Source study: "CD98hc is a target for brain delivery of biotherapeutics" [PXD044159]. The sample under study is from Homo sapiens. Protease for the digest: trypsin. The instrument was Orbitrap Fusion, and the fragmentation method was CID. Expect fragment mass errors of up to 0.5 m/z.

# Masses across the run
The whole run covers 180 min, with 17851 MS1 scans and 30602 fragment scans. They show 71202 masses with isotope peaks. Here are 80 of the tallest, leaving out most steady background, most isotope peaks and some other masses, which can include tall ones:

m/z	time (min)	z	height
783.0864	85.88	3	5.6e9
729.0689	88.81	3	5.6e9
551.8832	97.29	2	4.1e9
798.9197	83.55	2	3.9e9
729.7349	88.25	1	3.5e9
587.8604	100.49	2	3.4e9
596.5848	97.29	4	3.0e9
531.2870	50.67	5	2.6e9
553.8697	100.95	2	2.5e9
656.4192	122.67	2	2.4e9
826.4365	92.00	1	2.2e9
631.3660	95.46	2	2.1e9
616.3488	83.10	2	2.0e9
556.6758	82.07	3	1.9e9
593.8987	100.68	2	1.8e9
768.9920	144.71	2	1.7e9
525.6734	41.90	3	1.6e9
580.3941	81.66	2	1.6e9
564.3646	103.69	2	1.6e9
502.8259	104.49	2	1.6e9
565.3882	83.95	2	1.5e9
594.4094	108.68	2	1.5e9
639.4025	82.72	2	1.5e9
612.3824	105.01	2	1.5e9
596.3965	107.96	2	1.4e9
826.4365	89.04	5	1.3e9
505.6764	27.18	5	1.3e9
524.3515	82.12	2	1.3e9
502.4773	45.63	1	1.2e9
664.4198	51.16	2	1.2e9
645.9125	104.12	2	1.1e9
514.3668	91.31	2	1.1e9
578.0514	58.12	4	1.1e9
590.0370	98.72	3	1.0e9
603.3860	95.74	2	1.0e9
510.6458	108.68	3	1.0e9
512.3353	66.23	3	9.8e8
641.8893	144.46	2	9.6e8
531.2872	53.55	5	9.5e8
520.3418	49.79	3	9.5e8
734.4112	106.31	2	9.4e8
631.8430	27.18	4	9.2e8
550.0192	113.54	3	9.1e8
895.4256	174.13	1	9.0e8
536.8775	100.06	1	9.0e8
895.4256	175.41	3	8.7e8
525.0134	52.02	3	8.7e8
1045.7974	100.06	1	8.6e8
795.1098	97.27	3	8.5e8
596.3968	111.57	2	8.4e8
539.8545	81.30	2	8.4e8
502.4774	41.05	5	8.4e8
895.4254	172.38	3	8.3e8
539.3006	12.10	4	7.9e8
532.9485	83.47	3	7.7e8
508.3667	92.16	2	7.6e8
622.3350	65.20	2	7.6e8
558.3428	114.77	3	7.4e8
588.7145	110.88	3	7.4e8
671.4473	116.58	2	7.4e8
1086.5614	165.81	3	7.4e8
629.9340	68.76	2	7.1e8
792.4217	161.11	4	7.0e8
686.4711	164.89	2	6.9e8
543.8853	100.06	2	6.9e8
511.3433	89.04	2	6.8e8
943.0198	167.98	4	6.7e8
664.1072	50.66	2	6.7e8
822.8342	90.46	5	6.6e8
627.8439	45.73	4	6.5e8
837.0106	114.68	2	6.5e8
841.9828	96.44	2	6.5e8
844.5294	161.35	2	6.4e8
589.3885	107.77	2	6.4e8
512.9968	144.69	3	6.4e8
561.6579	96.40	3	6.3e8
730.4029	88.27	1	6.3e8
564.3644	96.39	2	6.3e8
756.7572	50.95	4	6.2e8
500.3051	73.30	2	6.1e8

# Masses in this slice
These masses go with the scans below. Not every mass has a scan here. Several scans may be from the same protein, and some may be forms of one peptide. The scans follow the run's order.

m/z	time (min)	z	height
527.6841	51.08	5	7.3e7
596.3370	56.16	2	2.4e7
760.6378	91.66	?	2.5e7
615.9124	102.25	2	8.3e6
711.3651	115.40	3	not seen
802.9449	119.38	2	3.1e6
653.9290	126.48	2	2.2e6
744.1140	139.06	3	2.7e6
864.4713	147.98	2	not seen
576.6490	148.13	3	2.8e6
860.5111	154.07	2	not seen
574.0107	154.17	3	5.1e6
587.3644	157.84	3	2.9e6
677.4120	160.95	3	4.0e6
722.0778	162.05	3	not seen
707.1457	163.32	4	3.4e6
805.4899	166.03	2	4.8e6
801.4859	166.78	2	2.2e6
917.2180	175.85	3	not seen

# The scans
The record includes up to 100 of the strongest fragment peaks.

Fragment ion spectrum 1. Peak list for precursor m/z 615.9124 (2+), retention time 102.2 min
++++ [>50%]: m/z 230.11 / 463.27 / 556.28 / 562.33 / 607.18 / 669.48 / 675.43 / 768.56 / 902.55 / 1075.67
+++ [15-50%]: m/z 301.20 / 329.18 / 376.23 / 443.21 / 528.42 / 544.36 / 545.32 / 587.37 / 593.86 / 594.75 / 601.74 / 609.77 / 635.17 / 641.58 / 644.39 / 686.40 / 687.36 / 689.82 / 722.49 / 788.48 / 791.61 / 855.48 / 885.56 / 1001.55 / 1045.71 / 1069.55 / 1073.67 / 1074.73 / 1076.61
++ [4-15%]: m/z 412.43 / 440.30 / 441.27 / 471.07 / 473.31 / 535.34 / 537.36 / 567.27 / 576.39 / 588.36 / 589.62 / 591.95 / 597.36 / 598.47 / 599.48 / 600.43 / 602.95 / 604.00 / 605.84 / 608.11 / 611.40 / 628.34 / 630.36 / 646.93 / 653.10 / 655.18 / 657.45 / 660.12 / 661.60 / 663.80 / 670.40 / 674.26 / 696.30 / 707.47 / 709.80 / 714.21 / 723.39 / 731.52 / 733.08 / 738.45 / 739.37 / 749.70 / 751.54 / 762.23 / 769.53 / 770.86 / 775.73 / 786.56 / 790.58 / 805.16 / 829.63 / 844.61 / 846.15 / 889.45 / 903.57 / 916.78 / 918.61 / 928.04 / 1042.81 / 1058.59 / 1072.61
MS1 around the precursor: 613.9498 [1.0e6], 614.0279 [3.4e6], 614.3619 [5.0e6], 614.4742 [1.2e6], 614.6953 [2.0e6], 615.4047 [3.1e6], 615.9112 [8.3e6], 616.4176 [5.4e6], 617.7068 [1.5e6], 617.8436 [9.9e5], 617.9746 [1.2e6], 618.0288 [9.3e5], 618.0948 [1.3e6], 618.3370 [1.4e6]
What each peak is: [(669.48, "b4+"), (562.33, "y3+"), (902.55, "y6+"), (463.27, "y2+"), (768.56, "b5+"), (675.43, "y4+"), (607.18, "precursor-H2O++"), (556.28, "b3+"), (376.23, "y1+"), (329.18, "b1+"), (544.36, "y3-H2O+"), (443.21, "b2+"), (528.42, "a3+"), (301.20, "a1+"), (855.48, "b6+"), (788.48, "y5+"), (885.56, "y6-NH3+"), (670.40, "b4+ 13C"), (769.53, "b5+ 13C"), (903.57, "y6+ 13C"), (657.45, "y4-H2O+")]
First choice: (tmt)-VNLLVSK(tmt)
Probability: 0.99
Other candidates: nothing close
Source protein: Dystonin (DST, Q03001)

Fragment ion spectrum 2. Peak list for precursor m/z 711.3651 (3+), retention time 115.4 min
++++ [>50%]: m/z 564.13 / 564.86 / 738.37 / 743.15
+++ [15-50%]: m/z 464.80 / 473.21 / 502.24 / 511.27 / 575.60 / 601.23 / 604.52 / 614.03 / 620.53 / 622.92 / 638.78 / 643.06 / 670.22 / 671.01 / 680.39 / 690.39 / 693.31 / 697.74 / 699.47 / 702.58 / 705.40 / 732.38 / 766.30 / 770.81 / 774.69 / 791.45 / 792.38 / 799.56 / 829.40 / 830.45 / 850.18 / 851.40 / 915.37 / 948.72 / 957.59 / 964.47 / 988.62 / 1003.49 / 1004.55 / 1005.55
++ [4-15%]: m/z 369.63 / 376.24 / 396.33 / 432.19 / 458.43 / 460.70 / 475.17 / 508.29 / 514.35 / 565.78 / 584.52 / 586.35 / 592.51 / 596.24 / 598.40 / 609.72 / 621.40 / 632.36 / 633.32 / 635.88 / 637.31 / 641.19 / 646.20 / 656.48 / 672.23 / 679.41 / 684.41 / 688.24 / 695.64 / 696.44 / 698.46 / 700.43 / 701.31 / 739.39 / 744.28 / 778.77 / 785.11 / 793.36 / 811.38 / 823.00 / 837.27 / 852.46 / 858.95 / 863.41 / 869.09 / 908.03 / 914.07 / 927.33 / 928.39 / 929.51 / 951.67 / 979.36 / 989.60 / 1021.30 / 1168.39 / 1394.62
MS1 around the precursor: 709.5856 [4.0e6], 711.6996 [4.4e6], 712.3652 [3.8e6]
What each peak is: [(738.37, "y6+"), (575.60, "b9-H2O++"), (601.23, "y5+"), (830.45, "b13++"), (697.74, "b11++"), (705.40, "precursor-H2O+++"), (473.21, "y4+"), (829.40, "y14++"), (732.38, "b5+"), (915.37, "b15++"), (766.30, "b12++"), (511.27, "b8++"), (964.47, "y8+"), (475.17, "b3+"), (641.19, "b10++"), (979.36, "b16++"), (1021.30, "b8+"), (739.39, "y6+ 13C"), (1168.39, "b9+"), (858.95, "b14++"), (863.41, "b6+"), (1394.62, "b11+")]
First choice: (tmt)-GGMPC(cam)MGTFLLHQGIQR
Probability: 0.99
Other candidates: nothing close
Source protein: Kinesin-like protein KIF1A (KIF1A, Q12756)

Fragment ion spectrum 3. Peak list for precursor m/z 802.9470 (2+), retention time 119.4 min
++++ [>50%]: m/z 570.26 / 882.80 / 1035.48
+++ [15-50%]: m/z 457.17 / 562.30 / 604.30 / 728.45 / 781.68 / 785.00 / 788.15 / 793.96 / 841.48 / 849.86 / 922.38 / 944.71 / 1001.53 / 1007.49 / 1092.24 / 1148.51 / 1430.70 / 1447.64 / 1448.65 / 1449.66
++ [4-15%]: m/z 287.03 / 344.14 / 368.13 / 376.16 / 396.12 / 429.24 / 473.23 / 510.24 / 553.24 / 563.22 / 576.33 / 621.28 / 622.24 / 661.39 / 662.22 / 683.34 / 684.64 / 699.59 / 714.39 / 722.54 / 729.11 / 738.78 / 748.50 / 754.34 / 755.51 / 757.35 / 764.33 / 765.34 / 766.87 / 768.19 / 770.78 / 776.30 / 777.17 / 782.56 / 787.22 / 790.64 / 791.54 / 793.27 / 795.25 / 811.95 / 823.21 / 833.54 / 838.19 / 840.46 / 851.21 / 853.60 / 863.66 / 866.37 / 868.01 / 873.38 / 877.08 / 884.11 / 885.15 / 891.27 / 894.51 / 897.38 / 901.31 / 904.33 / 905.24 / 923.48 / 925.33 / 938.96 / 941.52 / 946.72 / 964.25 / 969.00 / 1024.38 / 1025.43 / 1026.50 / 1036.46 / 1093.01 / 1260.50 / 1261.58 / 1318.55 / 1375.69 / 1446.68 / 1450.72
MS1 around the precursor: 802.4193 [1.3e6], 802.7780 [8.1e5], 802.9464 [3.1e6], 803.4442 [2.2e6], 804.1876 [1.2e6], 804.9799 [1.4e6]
What each peak is: [(1035.48, "b8+"), (570.26, "y6+"), (922.38, "b7+"), (793.96, "precursor-H2O++"), (1148.51, "y11+"), (1001.53, "y10+"), (841.48, "y9+"), (604.30, "b4+"), (457.17, "b3+"), (1007.49, "a8+"), (1430.70, "b13+"), (764.33, "b5+"), (683.34, "y7+"), (754.34, "y8+"), (1318.55, "y13+"), (429.24, "a3+"), (553.24, "y6-NH3+"), (344.14, "b2+"), (1036.46, "b8+ 13C"), (904.33, "b7-H2O+"), (576.33, "a4+"), (765.34, "b5+ 13C"), (473.23, "y5+"), (755.51, "y8+ 13C"), (1260.50, "b11+"), (287.03, "b1+"), (923.48, "b7+ 13C")]
First choice: (tmt)-GGLFC(cam)SALPGAGLR
Probability: 0.99
Other candidates: nothing close
Source protein: Tectonin beta-propeller repeat-containing protein 2 (TECPR2, O15040)

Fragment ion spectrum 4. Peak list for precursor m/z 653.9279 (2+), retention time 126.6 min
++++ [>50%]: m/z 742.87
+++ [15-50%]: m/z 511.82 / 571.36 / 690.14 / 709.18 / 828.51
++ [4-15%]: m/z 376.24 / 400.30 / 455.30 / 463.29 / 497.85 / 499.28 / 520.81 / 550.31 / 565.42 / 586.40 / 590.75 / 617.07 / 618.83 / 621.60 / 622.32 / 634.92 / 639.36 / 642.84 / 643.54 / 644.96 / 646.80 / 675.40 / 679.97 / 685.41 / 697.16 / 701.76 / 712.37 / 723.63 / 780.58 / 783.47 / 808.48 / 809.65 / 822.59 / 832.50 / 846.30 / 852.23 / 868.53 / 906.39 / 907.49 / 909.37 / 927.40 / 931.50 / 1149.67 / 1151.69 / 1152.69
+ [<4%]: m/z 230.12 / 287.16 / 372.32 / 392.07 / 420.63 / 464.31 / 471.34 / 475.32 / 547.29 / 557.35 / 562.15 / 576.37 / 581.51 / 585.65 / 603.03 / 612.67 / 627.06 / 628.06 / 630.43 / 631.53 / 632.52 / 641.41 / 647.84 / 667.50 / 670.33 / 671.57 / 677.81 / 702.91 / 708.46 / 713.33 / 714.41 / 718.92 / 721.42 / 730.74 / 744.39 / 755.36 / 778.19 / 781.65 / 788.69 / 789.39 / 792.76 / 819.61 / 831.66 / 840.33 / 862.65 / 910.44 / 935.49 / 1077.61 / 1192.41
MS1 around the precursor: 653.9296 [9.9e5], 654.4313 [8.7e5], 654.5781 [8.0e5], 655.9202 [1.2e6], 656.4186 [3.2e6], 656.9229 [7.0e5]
What each peak is: [(622.32, "y3+"), (376.24, "y1+"), (907.49, "y6+"), (808.48, "y5+"), (499.28, "b3+"), (400.30, "b2+"), (832.50, "b6+"), (685.41, "b5+"), (931.50, "b7+"), (586.40, "b4+"), (721.42, "y4+"), (372.32, "a2+"), (475.32, "y2+"), (287.16, "b1+"), (471.34, "a3+")]
First choice: (tmt)-GIVSVFVK(tmt)
Probability: 0.90
Other candidates: nothing close
Source protein: Synaptotagmin-15B (SYT15B, X6R8R1) (or a close relative)

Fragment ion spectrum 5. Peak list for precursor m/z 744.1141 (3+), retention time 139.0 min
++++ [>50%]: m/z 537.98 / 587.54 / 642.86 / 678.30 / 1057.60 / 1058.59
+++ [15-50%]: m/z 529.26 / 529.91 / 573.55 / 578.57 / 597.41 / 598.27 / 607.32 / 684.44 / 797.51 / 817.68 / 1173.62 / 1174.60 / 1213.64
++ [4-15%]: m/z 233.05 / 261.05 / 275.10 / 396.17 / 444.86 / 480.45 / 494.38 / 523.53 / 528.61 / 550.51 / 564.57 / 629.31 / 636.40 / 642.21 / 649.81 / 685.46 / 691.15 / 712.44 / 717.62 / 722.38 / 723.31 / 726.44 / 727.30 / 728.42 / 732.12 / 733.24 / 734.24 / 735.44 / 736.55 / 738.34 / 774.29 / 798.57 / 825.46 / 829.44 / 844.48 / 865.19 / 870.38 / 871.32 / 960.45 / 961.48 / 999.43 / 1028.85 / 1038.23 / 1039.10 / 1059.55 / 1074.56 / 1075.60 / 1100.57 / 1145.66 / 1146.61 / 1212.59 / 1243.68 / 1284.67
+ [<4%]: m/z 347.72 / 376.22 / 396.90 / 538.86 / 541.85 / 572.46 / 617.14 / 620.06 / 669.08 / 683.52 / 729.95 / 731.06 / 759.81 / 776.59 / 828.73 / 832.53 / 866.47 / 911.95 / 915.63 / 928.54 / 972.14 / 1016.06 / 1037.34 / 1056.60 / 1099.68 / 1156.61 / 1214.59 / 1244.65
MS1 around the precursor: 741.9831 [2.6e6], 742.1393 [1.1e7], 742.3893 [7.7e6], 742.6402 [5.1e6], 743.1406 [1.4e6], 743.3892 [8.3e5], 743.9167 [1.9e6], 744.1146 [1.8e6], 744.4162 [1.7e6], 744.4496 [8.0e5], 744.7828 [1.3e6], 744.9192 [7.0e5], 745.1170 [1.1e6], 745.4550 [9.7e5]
What each peak is: [(1057.60, "y9+"), (587.54, "b9++"), (1058.59, "y9+ 13C"), (537.98, "b8++"), (578.57, "b9-H2O++ or y10++"), (1173.62, "b9+"), (597.41, "y5+"), (529.26, "y9++"), (817.68, "y15++ or b13++"), (1174.60, "b9+ 13C"), (684.44, "y6+"), (797.51, "y7+"), (774.29, "b12++"), (717.62, "b11++"), (494.38, "b7++"), (960.45, "y8+"), (685.46, "y6+ 13C"), (1074.56, "b8+"), (961.48, "y8+ 13C"), (1243.68, "y11+"), (1075.60, "b8+ 13C"), (1056.60, "b8-H2O+"), (972.14, "b16++"), (1244.65, "y11+ 13C")]
First choice: (tmt)-RPNPPPVSVPYLSPLVLR
Probability: 0.99
Other candidates: nothing close
Source protein: DENN domain-containing protein 4C (DENND4C, Q5VZ89)

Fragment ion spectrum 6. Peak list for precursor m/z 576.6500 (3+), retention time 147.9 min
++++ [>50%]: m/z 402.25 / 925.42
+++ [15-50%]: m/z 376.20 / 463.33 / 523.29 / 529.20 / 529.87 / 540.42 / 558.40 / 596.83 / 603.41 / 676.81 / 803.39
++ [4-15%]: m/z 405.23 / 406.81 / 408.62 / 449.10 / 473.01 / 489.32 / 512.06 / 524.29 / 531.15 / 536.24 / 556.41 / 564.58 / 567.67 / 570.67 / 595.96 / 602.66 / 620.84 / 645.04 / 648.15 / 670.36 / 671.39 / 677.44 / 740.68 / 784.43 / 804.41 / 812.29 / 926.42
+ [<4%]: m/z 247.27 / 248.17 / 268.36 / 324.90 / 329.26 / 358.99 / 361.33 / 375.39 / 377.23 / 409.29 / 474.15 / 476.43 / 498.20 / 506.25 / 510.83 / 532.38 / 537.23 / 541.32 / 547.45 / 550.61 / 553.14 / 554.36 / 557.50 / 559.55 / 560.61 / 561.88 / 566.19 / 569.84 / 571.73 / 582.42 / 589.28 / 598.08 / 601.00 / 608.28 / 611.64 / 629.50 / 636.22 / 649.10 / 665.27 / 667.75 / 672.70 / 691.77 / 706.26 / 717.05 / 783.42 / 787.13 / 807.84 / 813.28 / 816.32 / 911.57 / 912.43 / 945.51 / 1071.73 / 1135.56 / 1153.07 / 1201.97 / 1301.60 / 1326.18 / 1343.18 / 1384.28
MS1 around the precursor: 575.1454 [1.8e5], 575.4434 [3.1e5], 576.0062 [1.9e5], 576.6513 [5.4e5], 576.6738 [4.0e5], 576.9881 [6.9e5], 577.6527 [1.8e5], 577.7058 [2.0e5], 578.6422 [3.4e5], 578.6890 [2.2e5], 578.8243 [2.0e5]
What each peak is: [(402.25, "y5++"), (925.42, "b6+"), (803.39, "y5+"), (463.33, "b6++"), (596.83, "b9++"), (540.42, "b8++"), (676.81, "b10++ or y10++"), (376.20, "y1+"), (523.29, "y7-H2O++"), (570.67, "precursor-H2O+++"), (536.24, "y2+"), (926.42, "b6+ 13C"), (804.41, "y5+ 13C"), (812.29, "b5+"), (406.81, "b5++"), (813.28, "b5+ 13C"), (665.27, "b4+"), (537.23, "y2+ 13C"), (706.26, "y4+")]
First choice: (tmt)-FGAC(cam)FIPGLC(cam)K(tmt)
Probability: 0.99
Other candidates: nothing close
Source protein: Tectonin beta-propeller repeat-containing protein 2 (TECPR2, O15040)

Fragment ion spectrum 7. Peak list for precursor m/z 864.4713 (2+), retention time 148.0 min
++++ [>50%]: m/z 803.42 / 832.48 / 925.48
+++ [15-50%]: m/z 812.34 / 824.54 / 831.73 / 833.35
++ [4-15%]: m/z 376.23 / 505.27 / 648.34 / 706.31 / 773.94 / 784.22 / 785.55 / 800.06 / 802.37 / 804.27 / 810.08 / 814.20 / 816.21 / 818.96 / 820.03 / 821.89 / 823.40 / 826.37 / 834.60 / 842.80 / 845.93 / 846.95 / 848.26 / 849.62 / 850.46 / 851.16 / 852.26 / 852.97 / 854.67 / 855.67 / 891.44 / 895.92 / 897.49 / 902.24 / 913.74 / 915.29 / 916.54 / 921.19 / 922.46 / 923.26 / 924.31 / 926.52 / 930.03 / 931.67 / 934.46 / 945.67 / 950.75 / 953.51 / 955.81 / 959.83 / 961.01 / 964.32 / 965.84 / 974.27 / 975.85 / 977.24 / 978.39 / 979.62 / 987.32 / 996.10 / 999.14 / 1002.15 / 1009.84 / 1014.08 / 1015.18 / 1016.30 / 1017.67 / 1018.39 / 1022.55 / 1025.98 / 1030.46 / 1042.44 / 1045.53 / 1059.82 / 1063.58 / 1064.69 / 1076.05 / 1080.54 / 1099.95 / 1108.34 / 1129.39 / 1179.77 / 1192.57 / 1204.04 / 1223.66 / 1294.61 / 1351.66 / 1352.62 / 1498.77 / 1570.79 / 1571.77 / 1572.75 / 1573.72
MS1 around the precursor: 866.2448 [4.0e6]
The same neutral mass as scan 6, at another charge and at about the same time. Shared peaks include scan 6's b5+, b6+, y1+, y4+ and y5+.
What each peak is: [(803.42, "y5+"), (925.48, "b6+"), (812.34, "b5+"), (855.67, "precursor-H2O++"), (1063.58, "y7+"), (916.54, "y6+"), (804.27, "y5+ 13C"), (897.49, "a6+"), (926.52, "b6+ 13C"), (1223.66, "y8+"), (1351.66, "y10+"), (376.23, "y1+"), (1064.69, "y7+ 13C"), (1045.53, "y7-H2O+"), (505.27, "b3+"), (1192.57, "b9+"), (1294.61, "y9+"), (1022.55, "b7+"), (706.31, "y4+")]
First choice: (tmt)-FGAC(cam)FIPGLC(cam)K(tmt)
Probability: 0.99
Other candidates: nothing close
Source protein: Tectonin beta-propeller repeat-containing protein 2 (TECPR2, O15040)

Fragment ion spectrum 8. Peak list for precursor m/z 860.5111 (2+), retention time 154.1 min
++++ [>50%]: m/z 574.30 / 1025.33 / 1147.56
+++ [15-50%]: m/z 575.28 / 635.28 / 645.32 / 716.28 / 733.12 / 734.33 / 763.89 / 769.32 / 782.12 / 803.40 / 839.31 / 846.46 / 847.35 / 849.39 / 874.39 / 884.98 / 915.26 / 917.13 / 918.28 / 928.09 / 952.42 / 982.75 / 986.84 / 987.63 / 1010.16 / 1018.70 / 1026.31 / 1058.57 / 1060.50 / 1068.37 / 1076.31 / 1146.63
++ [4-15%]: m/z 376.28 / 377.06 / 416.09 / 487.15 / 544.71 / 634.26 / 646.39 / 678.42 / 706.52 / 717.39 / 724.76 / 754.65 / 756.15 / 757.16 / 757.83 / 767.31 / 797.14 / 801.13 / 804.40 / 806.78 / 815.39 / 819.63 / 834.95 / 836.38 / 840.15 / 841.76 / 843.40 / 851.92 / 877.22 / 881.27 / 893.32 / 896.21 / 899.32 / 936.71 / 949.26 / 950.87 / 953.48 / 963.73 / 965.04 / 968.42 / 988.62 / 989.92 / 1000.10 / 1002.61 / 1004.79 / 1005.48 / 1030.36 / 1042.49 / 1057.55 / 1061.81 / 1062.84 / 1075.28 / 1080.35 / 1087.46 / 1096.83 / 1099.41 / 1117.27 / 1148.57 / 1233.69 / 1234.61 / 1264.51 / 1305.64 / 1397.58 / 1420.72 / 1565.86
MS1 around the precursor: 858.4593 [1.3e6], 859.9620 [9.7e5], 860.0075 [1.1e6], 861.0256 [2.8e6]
What each peak is: [(574.30, "y3+"), (846.46, "b5+"), (874.39, "y7+"), (575.28, "y3+ 13C"), (645.32, "y4+"), (987.63, "y8+"), (847.35, "b5+ 13C"), (1146.63, "b9+"), (803.40, "y6+"), (716.28, "y5+ or b4-NH3+"), (1057.55, "b8-H2O+"), (376.28, "y1+"), (487.15, "b2+"), (416.09, "b1+"), (634.26, "b3+"), (988.62, "y8+ 13C"), (1233.69, "y10+"), (899.32, "b6-H2O+"), (646.39, "y4+ 13C"), (804.40, "y6+ 13C")]
First choice: (tmt)-WAFVLASAAPTK(tmt)
Probability: 0.99
Other candidates: nothing close
Source protein: Tectonin beta-propeller repeat-containing protein 2 (TECPR2, O15040)

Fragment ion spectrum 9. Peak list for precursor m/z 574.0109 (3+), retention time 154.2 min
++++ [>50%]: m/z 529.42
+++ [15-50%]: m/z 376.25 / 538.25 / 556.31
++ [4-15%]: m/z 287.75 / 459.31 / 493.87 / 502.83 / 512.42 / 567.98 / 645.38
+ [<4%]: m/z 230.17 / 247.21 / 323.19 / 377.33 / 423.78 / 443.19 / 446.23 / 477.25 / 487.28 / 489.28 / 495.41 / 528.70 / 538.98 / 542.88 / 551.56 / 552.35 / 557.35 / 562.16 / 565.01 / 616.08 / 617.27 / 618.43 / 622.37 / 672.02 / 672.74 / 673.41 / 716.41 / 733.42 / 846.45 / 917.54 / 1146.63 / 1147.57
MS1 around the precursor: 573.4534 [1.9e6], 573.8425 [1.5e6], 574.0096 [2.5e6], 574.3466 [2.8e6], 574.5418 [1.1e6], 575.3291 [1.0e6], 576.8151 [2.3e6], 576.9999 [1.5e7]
Same neutral mass as scan 8, in a different charge state and at about the same time. Shared peaks include that scan's b2+, b5+, b9+, y1+ and y4+.
What each peak is: [(529.42, "b8-H2O++"), (376.25, "y1+"), (538.25, "b8++"), (556.31, "y3-H2O+"), (493.87, "b7-H2O++"), (645.38, "y4+"), (502.83, "b7++"), (287.75, "y3++"), (567.98, "precursor-H2O+++"), (672.74, "b11++"), (1146.63, "b9+"), (477.25, "y2+"), (565.01, "b9-H2O++"), (487.28, "b2+"), (377.33, "y1+ 13C"), (1147.57, "b9+ 13C"), (733.42, "b4+"), (917.54, "b6+"), (846.45, "b5+")]
First choice: (tmt)-WAFVLASAAPTK(tmt)
Probability: 0.99
Other candidates: nothing close
Source protein: Tectonin beta-propeller repeat-containing protein 2 (TECPR2, O15040)

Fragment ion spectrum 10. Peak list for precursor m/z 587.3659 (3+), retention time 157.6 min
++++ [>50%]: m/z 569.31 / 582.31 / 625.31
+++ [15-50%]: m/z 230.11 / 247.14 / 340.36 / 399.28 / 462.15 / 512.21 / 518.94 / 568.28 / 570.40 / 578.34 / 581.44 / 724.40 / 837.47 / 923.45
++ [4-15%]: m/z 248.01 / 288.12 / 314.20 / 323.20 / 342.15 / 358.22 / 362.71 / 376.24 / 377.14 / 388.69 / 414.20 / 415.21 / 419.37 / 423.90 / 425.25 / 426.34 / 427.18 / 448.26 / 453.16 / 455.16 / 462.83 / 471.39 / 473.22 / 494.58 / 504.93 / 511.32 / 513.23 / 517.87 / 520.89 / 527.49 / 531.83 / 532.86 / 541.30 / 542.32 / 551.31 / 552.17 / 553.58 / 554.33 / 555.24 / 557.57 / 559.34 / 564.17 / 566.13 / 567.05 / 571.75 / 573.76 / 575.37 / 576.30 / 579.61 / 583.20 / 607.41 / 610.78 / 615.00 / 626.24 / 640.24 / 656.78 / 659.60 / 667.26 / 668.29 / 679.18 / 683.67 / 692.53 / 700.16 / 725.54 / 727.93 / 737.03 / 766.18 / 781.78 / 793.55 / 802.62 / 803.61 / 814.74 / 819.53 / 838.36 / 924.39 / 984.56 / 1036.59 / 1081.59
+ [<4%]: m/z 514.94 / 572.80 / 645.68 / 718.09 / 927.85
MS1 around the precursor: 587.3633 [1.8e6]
What each peak is: [(582.31, "b4+"), (625.31, "y5+"), (518.94, "b8++"), (724.40, "y6+"), (512.21, "y4+"), (923.45, "b7+"), (568.28, "b9++"), (340.36, "b5++"), (837.47, "y7+"), (462.15, "b7++"), (541.30, "y9++"), (626.24, "y5+ 13C"), (1036.59, "b8+"), (1081.59, "y9+"), (362.71, "y6++"), (425.25, "y3+"), (725.54, "y6+ 13C"), (388.69, "b6++"), (924.39, "b7+ 13C"), (511.32, "b3+"), (513.23, "y4+ 13C"), (793.55, "b13++"), (583.20, "b4+ 13C"), (984.56, "y8+"), (288.12, "y2+"), (838.36, "y7+ 13C")]
First choice: (tmt)-PALAPPFIVISHLR
Probability: 0.90
Other candidates: nothing close

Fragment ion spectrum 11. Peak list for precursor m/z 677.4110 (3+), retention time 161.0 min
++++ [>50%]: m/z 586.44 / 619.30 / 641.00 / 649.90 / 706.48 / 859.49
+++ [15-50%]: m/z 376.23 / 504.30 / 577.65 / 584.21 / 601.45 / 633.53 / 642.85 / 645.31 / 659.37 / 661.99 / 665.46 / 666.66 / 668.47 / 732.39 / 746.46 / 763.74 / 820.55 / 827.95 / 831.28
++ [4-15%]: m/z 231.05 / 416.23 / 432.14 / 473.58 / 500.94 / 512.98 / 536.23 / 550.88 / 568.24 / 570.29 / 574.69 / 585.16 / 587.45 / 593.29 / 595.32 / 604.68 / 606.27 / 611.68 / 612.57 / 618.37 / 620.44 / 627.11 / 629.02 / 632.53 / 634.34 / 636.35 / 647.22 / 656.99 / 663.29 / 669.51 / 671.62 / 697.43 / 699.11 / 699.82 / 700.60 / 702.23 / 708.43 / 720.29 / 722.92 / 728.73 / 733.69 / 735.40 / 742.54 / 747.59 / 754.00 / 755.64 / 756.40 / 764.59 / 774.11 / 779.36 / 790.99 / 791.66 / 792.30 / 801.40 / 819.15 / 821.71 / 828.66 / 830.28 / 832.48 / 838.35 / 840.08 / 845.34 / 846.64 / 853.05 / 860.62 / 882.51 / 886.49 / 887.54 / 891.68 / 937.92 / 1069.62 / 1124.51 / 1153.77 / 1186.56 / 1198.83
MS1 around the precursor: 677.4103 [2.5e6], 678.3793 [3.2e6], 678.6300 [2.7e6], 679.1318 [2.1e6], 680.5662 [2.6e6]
What each peak is: [(586.44, "y8++"), (706.48, "b13++"), (649.90, "b12++"), (619.30, "y3+"), (641.00, "b12-H2O++"), (859.49, "b8+"), (642.85, "y9++"), (732.39, "y4+"), (504.30, "y2+"), (746.46, "b7+"), (376.23, "y1+"), (827.95, "b15++"), (735.40, "y11++"), (671.62, "precursor-H2O+++"), (860.62, "b8+ 13C"), (593.29, "b11++"), (620.44, "y3+ 13C"), (697.43, "b13-H2O++"), (791.66, "y12++"), (840.08, "y13++"), (747.59, "b7+ 13C")]
First choice: THLPLALLPQTLLDQK(tmt)
Probability: 0.99
Other candidates: nothing close
Source protein: Sulfotransferase 1A1 (SULT1A1, P50225) (or a close relative)

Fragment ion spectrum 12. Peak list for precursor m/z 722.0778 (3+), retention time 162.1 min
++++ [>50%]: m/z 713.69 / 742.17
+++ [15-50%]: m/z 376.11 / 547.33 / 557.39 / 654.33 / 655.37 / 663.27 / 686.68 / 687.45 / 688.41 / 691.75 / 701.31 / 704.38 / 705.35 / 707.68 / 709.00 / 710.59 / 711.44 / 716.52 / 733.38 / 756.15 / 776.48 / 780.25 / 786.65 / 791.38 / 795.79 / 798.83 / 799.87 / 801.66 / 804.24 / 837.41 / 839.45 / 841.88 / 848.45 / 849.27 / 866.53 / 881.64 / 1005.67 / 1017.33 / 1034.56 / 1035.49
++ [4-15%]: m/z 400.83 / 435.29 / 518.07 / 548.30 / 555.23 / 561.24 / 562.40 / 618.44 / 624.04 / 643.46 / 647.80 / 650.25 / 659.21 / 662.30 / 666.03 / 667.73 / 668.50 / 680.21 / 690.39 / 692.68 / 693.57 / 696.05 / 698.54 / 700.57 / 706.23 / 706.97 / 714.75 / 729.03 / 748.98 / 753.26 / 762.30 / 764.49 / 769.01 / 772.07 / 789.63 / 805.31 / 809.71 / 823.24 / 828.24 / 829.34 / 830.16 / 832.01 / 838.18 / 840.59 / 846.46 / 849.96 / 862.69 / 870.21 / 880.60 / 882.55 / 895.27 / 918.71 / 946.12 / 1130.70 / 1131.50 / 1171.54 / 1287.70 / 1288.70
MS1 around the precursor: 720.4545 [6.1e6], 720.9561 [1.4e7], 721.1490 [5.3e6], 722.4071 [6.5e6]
What each peak is: [(654.33, "y6+"), (848.45, "y8+"), (756.15, "b11++"), (791.38, "y7+"), (849.27, "y8+ 13C"), (1034.56, "y9+"), (557.39, "y5+"), (518.07, "y9++"), (918.71, "y16++"), (946.12, "b15++")]
First choice: (tmt)-VVMQLC(cam)GLWGHPVLAVR
Probability: 0.90
Other candidates: nothing close
Source protein: DENN domain-containing protein 4C (DENND4C, Q5VZ89)

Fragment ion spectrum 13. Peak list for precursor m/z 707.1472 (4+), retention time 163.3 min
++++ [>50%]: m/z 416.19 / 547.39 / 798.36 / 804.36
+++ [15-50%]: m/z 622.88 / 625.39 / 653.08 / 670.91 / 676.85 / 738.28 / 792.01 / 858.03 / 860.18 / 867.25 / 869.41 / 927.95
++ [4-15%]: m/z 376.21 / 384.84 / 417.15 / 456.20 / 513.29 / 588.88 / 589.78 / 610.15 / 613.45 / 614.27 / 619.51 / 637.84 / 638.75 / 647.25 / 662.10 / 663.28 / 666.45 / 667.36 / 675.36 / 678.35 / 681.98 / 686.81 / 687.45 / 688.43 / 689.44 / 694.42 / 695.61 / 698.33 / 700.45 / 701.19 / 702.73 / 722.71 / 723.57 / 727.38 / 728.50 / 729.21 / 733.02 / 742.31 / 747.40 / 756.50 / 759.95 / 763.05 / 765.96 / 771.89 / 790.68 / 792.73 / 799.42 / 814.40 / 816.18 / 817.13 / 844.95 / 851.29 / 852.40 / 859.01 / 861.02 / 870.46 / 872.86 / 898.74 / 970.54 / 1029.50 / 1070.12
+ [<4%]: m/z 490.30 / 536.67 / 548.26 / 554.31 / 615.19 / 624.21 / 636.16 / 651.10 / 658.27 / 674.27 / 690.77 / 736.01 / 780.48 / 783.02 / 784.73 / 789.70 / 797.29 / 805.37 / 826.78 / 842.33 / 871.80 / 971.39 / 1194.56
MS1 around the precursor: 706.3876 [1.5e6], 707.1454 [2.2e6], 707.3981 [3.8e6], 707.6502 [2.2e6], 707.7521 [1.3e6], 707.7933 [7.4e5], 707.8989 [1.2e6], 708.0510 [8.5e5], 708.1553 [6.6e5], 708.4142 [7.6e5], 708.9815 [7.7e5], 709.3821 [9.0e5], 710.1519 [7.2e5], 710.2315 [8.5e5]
What each peak is: [(804.36, "y23+++"), (798.36, "y8+"), (547.39, "b8++"), (416.19, "b2+"), (653.08, "b16+++"), (869.41, "y9+"), (860.18, "b14++"), (858.03, "y17-H2O++"), (614.27, "y6+"), (970.54, "y10+"), (759.95, "b12++"), (513.29, "y5+ or b3+"), (870.46, "y9+ 13C"), (799.42, "y8+ 13C"), (771.89, "y22+++ or b20+++"), (702.73, "precursor-H2O++++"), (727.38, "y7+"), (417.15, "b2+ 13C"), (1029.50, "y20++"), (747.40, "y14++"), (456.20, "y4+"), (971.39, "y10+ 13C"), (1194.56, "y12+"), (783.02, "y15++"), (615.19, "y6+ 13C")]
First choice: (tmt)-ADPVRPIDPAAWLSHTAALTGALPR
Probability: 0.98
Other candidates: nothing close
Source protein: Segment polarity protein dishevelled homolog DVL-1 (DVL1, O14640)

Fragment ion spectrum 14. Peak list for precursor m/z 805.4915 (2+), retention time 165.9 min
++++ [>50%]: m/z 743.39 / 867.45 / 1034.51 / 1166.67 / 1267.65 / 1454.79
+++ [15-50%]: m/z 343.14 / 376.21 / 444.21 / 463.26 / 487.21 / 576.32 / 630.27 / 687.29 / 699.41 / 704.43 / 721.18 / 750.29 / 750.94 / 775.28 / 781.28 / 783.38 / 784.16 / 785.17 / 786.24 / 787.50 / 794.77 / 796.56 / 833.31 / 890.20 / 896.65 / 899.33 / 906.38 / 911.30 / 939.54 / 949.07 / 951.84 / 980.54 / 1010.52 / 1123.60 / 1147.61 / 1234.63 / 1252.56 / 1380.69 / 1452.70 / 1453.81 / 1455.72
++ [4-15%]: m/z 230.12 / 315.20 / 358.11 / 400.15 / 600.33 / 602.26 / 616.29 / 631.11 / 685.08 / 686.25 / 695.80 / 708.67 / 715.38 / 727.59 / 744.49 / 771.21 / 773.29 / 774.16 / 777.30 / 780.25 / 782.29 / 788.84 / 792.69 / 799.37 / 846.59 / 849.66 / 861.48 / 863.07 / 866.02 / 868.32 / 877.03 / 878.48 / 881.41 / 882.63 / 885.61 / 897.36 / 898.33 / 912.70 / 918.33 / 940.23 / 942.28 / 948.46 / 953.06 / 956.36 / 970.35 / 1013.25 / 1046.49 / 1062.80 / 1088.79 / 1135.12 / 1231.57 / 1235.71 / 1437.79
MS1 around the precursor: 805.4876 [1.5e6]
What each peak is: [(867.45, "y5+"), (1267.65, "y8+"), (743.39, "b4+"), (1166.67, "y7+"), (1034.51, "b6+"), (796.56, "precursor-H2O++"), (980.54, "y6+"), (576.32, "y3+"), (463.26, "y2+"), (704.43, "y4+"), (1147.61, "b7+"), (343.14, "b1+"), (444.21, "b2+"), (906.38, "b5+"), (630.27, "b3+"), (376.21, "y1+"), (1234.63, "b8+"), (631.11, "b3+ 13C"), (315.20, "a1+"), (868.32, "y5+ 13C"), (1235.71, "b8+ 13C"), (878.48, "a5+"), (602.26, "a3+"), (744.49, "b4+ 13C")]
First choice: (tmt)-LTWLYQLSK(tmt)
Probability: 0.99
Other candidates: nothing close
Source protein: Cullin-1 (CUL1, Q13616)

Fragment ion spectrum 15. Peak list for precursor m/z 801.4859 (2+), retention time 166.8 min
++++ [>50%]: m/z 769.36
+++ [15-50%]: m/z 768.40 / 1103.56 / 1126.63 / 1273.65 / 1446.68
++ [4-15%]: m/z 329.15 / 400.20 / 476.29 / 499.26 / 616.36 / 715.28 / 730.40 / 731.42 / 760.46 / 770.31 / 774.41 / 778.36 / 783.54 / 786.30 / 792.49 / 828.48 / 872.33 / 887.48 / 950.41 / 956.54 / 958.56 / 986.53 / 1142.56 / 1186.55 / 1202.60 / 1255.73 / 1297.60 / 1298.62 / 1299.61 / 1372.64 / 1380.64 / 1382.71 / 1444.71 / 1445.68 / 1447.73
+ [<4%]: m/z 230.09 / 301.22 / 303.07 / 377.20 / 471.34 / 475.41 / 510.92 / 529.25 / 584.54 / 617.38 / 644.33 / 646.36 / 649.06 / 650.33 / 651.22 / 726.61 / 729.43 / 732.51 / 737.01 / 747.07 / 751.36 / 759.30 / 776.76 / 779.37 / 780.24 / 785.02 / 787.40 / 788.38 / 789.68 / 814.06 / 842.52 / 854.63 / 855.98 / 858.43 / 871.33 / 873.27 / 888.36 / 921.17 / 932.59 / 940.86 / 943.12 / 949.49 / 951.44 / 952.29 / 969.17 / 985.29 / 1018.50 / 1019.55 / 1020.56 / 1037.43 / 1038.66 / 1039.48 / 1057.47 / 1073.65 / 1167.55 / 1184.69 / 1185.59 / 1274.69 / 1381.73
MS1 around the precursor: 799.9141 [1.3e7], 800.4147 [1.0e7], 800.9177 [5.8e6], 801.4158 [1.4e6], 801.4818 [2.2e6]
What each peak is: [(1273.65, "y12+"), (1103.56, "y10+"), (792.49, "precursor-H2O++"), (499.26, "b3+"), (774.41, "b5+"), (329.15, "y3+ or b1+"), (1255.73, "b10-H2O+"), (986.53, "b7+"), (616.36, "y6+"), (400.20, "b2+"), (828.48, "y8+"), (1202.60, "y11+"), (887.48, "b6+"), (715.28, "y7+"), (1142.56, "b9-H2O+"), (956.54, "y9+"), (958.56, "a7+"), (646.36, "b4+"), (1184.69, "y11-H2O+"), (1073.65, "b8+"), (471.34, "a3+"), (1274.69, "y12+ 13C"), (529.25, "y5+"), (617.38, "y6+ 13C"), (888.36, "b6+ 13C"), (301.22, "a1+")]
First choice: (tmt)-VAVFQLVSSLPGR
Probability: 0.95
Other candidates: nothing close
Source protein: Tectonin beta-propeller repeat-containing protein 2 (TECPR2, O15040)

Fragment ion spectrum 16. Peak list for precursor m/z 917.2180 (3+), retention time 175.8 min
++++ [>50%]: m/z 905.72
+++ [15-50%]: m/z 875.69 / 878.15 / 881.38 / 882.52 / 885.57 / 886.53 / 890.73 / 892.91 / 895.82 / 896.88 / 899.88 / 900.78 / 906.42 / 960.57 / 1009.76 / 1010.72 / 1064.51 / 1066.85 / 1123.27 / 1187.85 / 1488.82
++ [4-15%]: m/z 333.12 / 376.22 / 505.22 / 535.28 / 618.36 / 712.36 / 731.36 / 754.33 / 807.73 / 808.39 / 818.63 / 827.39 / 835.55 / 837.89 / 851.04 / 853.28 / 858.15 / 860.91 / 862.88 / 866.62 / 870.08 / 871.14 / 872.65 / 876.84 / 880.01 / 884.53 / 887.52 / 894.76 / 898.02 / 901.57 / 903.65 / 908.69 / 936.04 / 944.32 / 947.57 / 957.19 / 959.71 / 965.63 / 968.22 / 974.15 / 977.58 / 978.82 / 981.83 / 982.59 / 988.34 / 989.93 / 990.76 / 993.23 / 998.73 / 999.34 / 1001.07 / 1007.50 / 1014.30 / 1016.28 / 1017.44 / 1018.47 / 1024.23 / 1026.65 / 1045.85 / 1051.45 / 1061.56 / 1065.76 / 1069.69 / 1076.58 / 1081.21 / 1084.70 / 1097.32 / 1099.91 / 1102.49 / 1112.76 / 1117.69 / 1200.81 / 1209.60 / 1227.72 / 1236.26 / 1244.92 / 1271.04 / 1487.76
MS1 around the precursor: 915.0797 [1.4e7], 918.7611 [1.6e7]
What each peak is: [(1187.85, "b20++"), (1123.27, "b19++"), (1066.85, "b18++"), (960.57, "b16++"), (860.91, "b14++"), (376.22, "y1+"), (505.22, "y2+"), (1227.72, "y9-H2O+"), (1001.07, "b17-H2O++"), (959.71, "y6+"), (1117.69, "y8+"), (618.36, "y3+"), (1007.50, "b7+"), (731.36, "y4+")]
First choice: (tmt)-IISQHQAVIIATQSAQ(deam)VLLEK(tmt)
Probability: 0.30
Other candidates: nothing close
Source protein: Dystonin (DST, Q03001), if the peptide is right

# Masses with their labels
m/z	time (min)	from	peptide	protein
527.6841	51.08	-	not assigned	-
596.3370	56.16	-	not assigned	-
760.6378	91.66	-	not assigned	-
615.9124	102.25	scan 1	(tmt)-VNLLVSK(tmt)	DST
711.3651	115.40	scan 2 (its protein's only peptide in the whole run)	(tmt)-GGMPC(cam)MGTFLLHQGIQR	KIF1A (rests on one peptide)
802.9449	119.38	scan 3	(tmt)-GGLFC(cam)SALPGAGLR	TECPR2
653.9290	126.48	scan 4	(tmt)-GIVSVFVK(tmt)	SYT15B (or a close relative)
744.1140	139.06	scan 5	(tmt)-RPNPPPVSVPYLSPLVLR	DENND4C
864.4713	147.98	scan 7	(tmt)-FGAC(cam)FIPGLC(cam)K(tmt)	TECPR2
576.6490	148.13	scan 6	(tmt)-FGAC(cam)FIPGLC(cam)K(tmt)	TECPR2
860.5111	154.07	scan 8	(tmt)-WAFVLASAAPTK(tmt)	TECPR2
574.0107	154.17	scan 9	(tmt)-WAFVLASAAPTK(tmt)	TECPR2
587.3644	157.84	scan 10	(tmt)-PALAPPFIVISHLR	-
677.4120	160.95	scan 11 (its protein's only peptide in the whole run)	THLPLALLPQTLLDQK(tmt)	SULT1A1 (or a close relative) (rests on one peptide)
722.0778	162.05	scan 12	(tmt)-VVMQLC(cam)GLWGHPVLAVR	DENND4C
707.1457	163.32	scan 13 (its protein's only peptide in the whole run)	(tmt)-ADPVRPIDPAAWLSHTAALTGALPR	DVL1 (rests on one peptide)
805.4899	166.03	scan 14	(tmt)-LTWLYQLSK(tmt)	CUL1
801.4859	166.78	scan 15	(tmt)-VAVFQLVSSLPGR	TECPR2
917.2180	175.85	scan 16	(tmt)-IISQHQAVIIATQSAQ(deam)VLLEK(tmt) (only a guess)	DST, if the peptide is right

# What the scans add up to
- Scans 3, 6, 7, 8, 9 and 15: 4 peptides of Tectonin beta-propeller repeat-containing protein 2 (TECPR2, O15040). These scans cover residues 101-113, 217-227, 830-843 and 1123-1134 of its 1411 residues.
- Scans 5 and 12: 2 peptides of DENN domain-containing protein 4C (DENND4C, Q5VZ89). These scans cover residues 825-841 and 1677-1694 of its 1909 residues.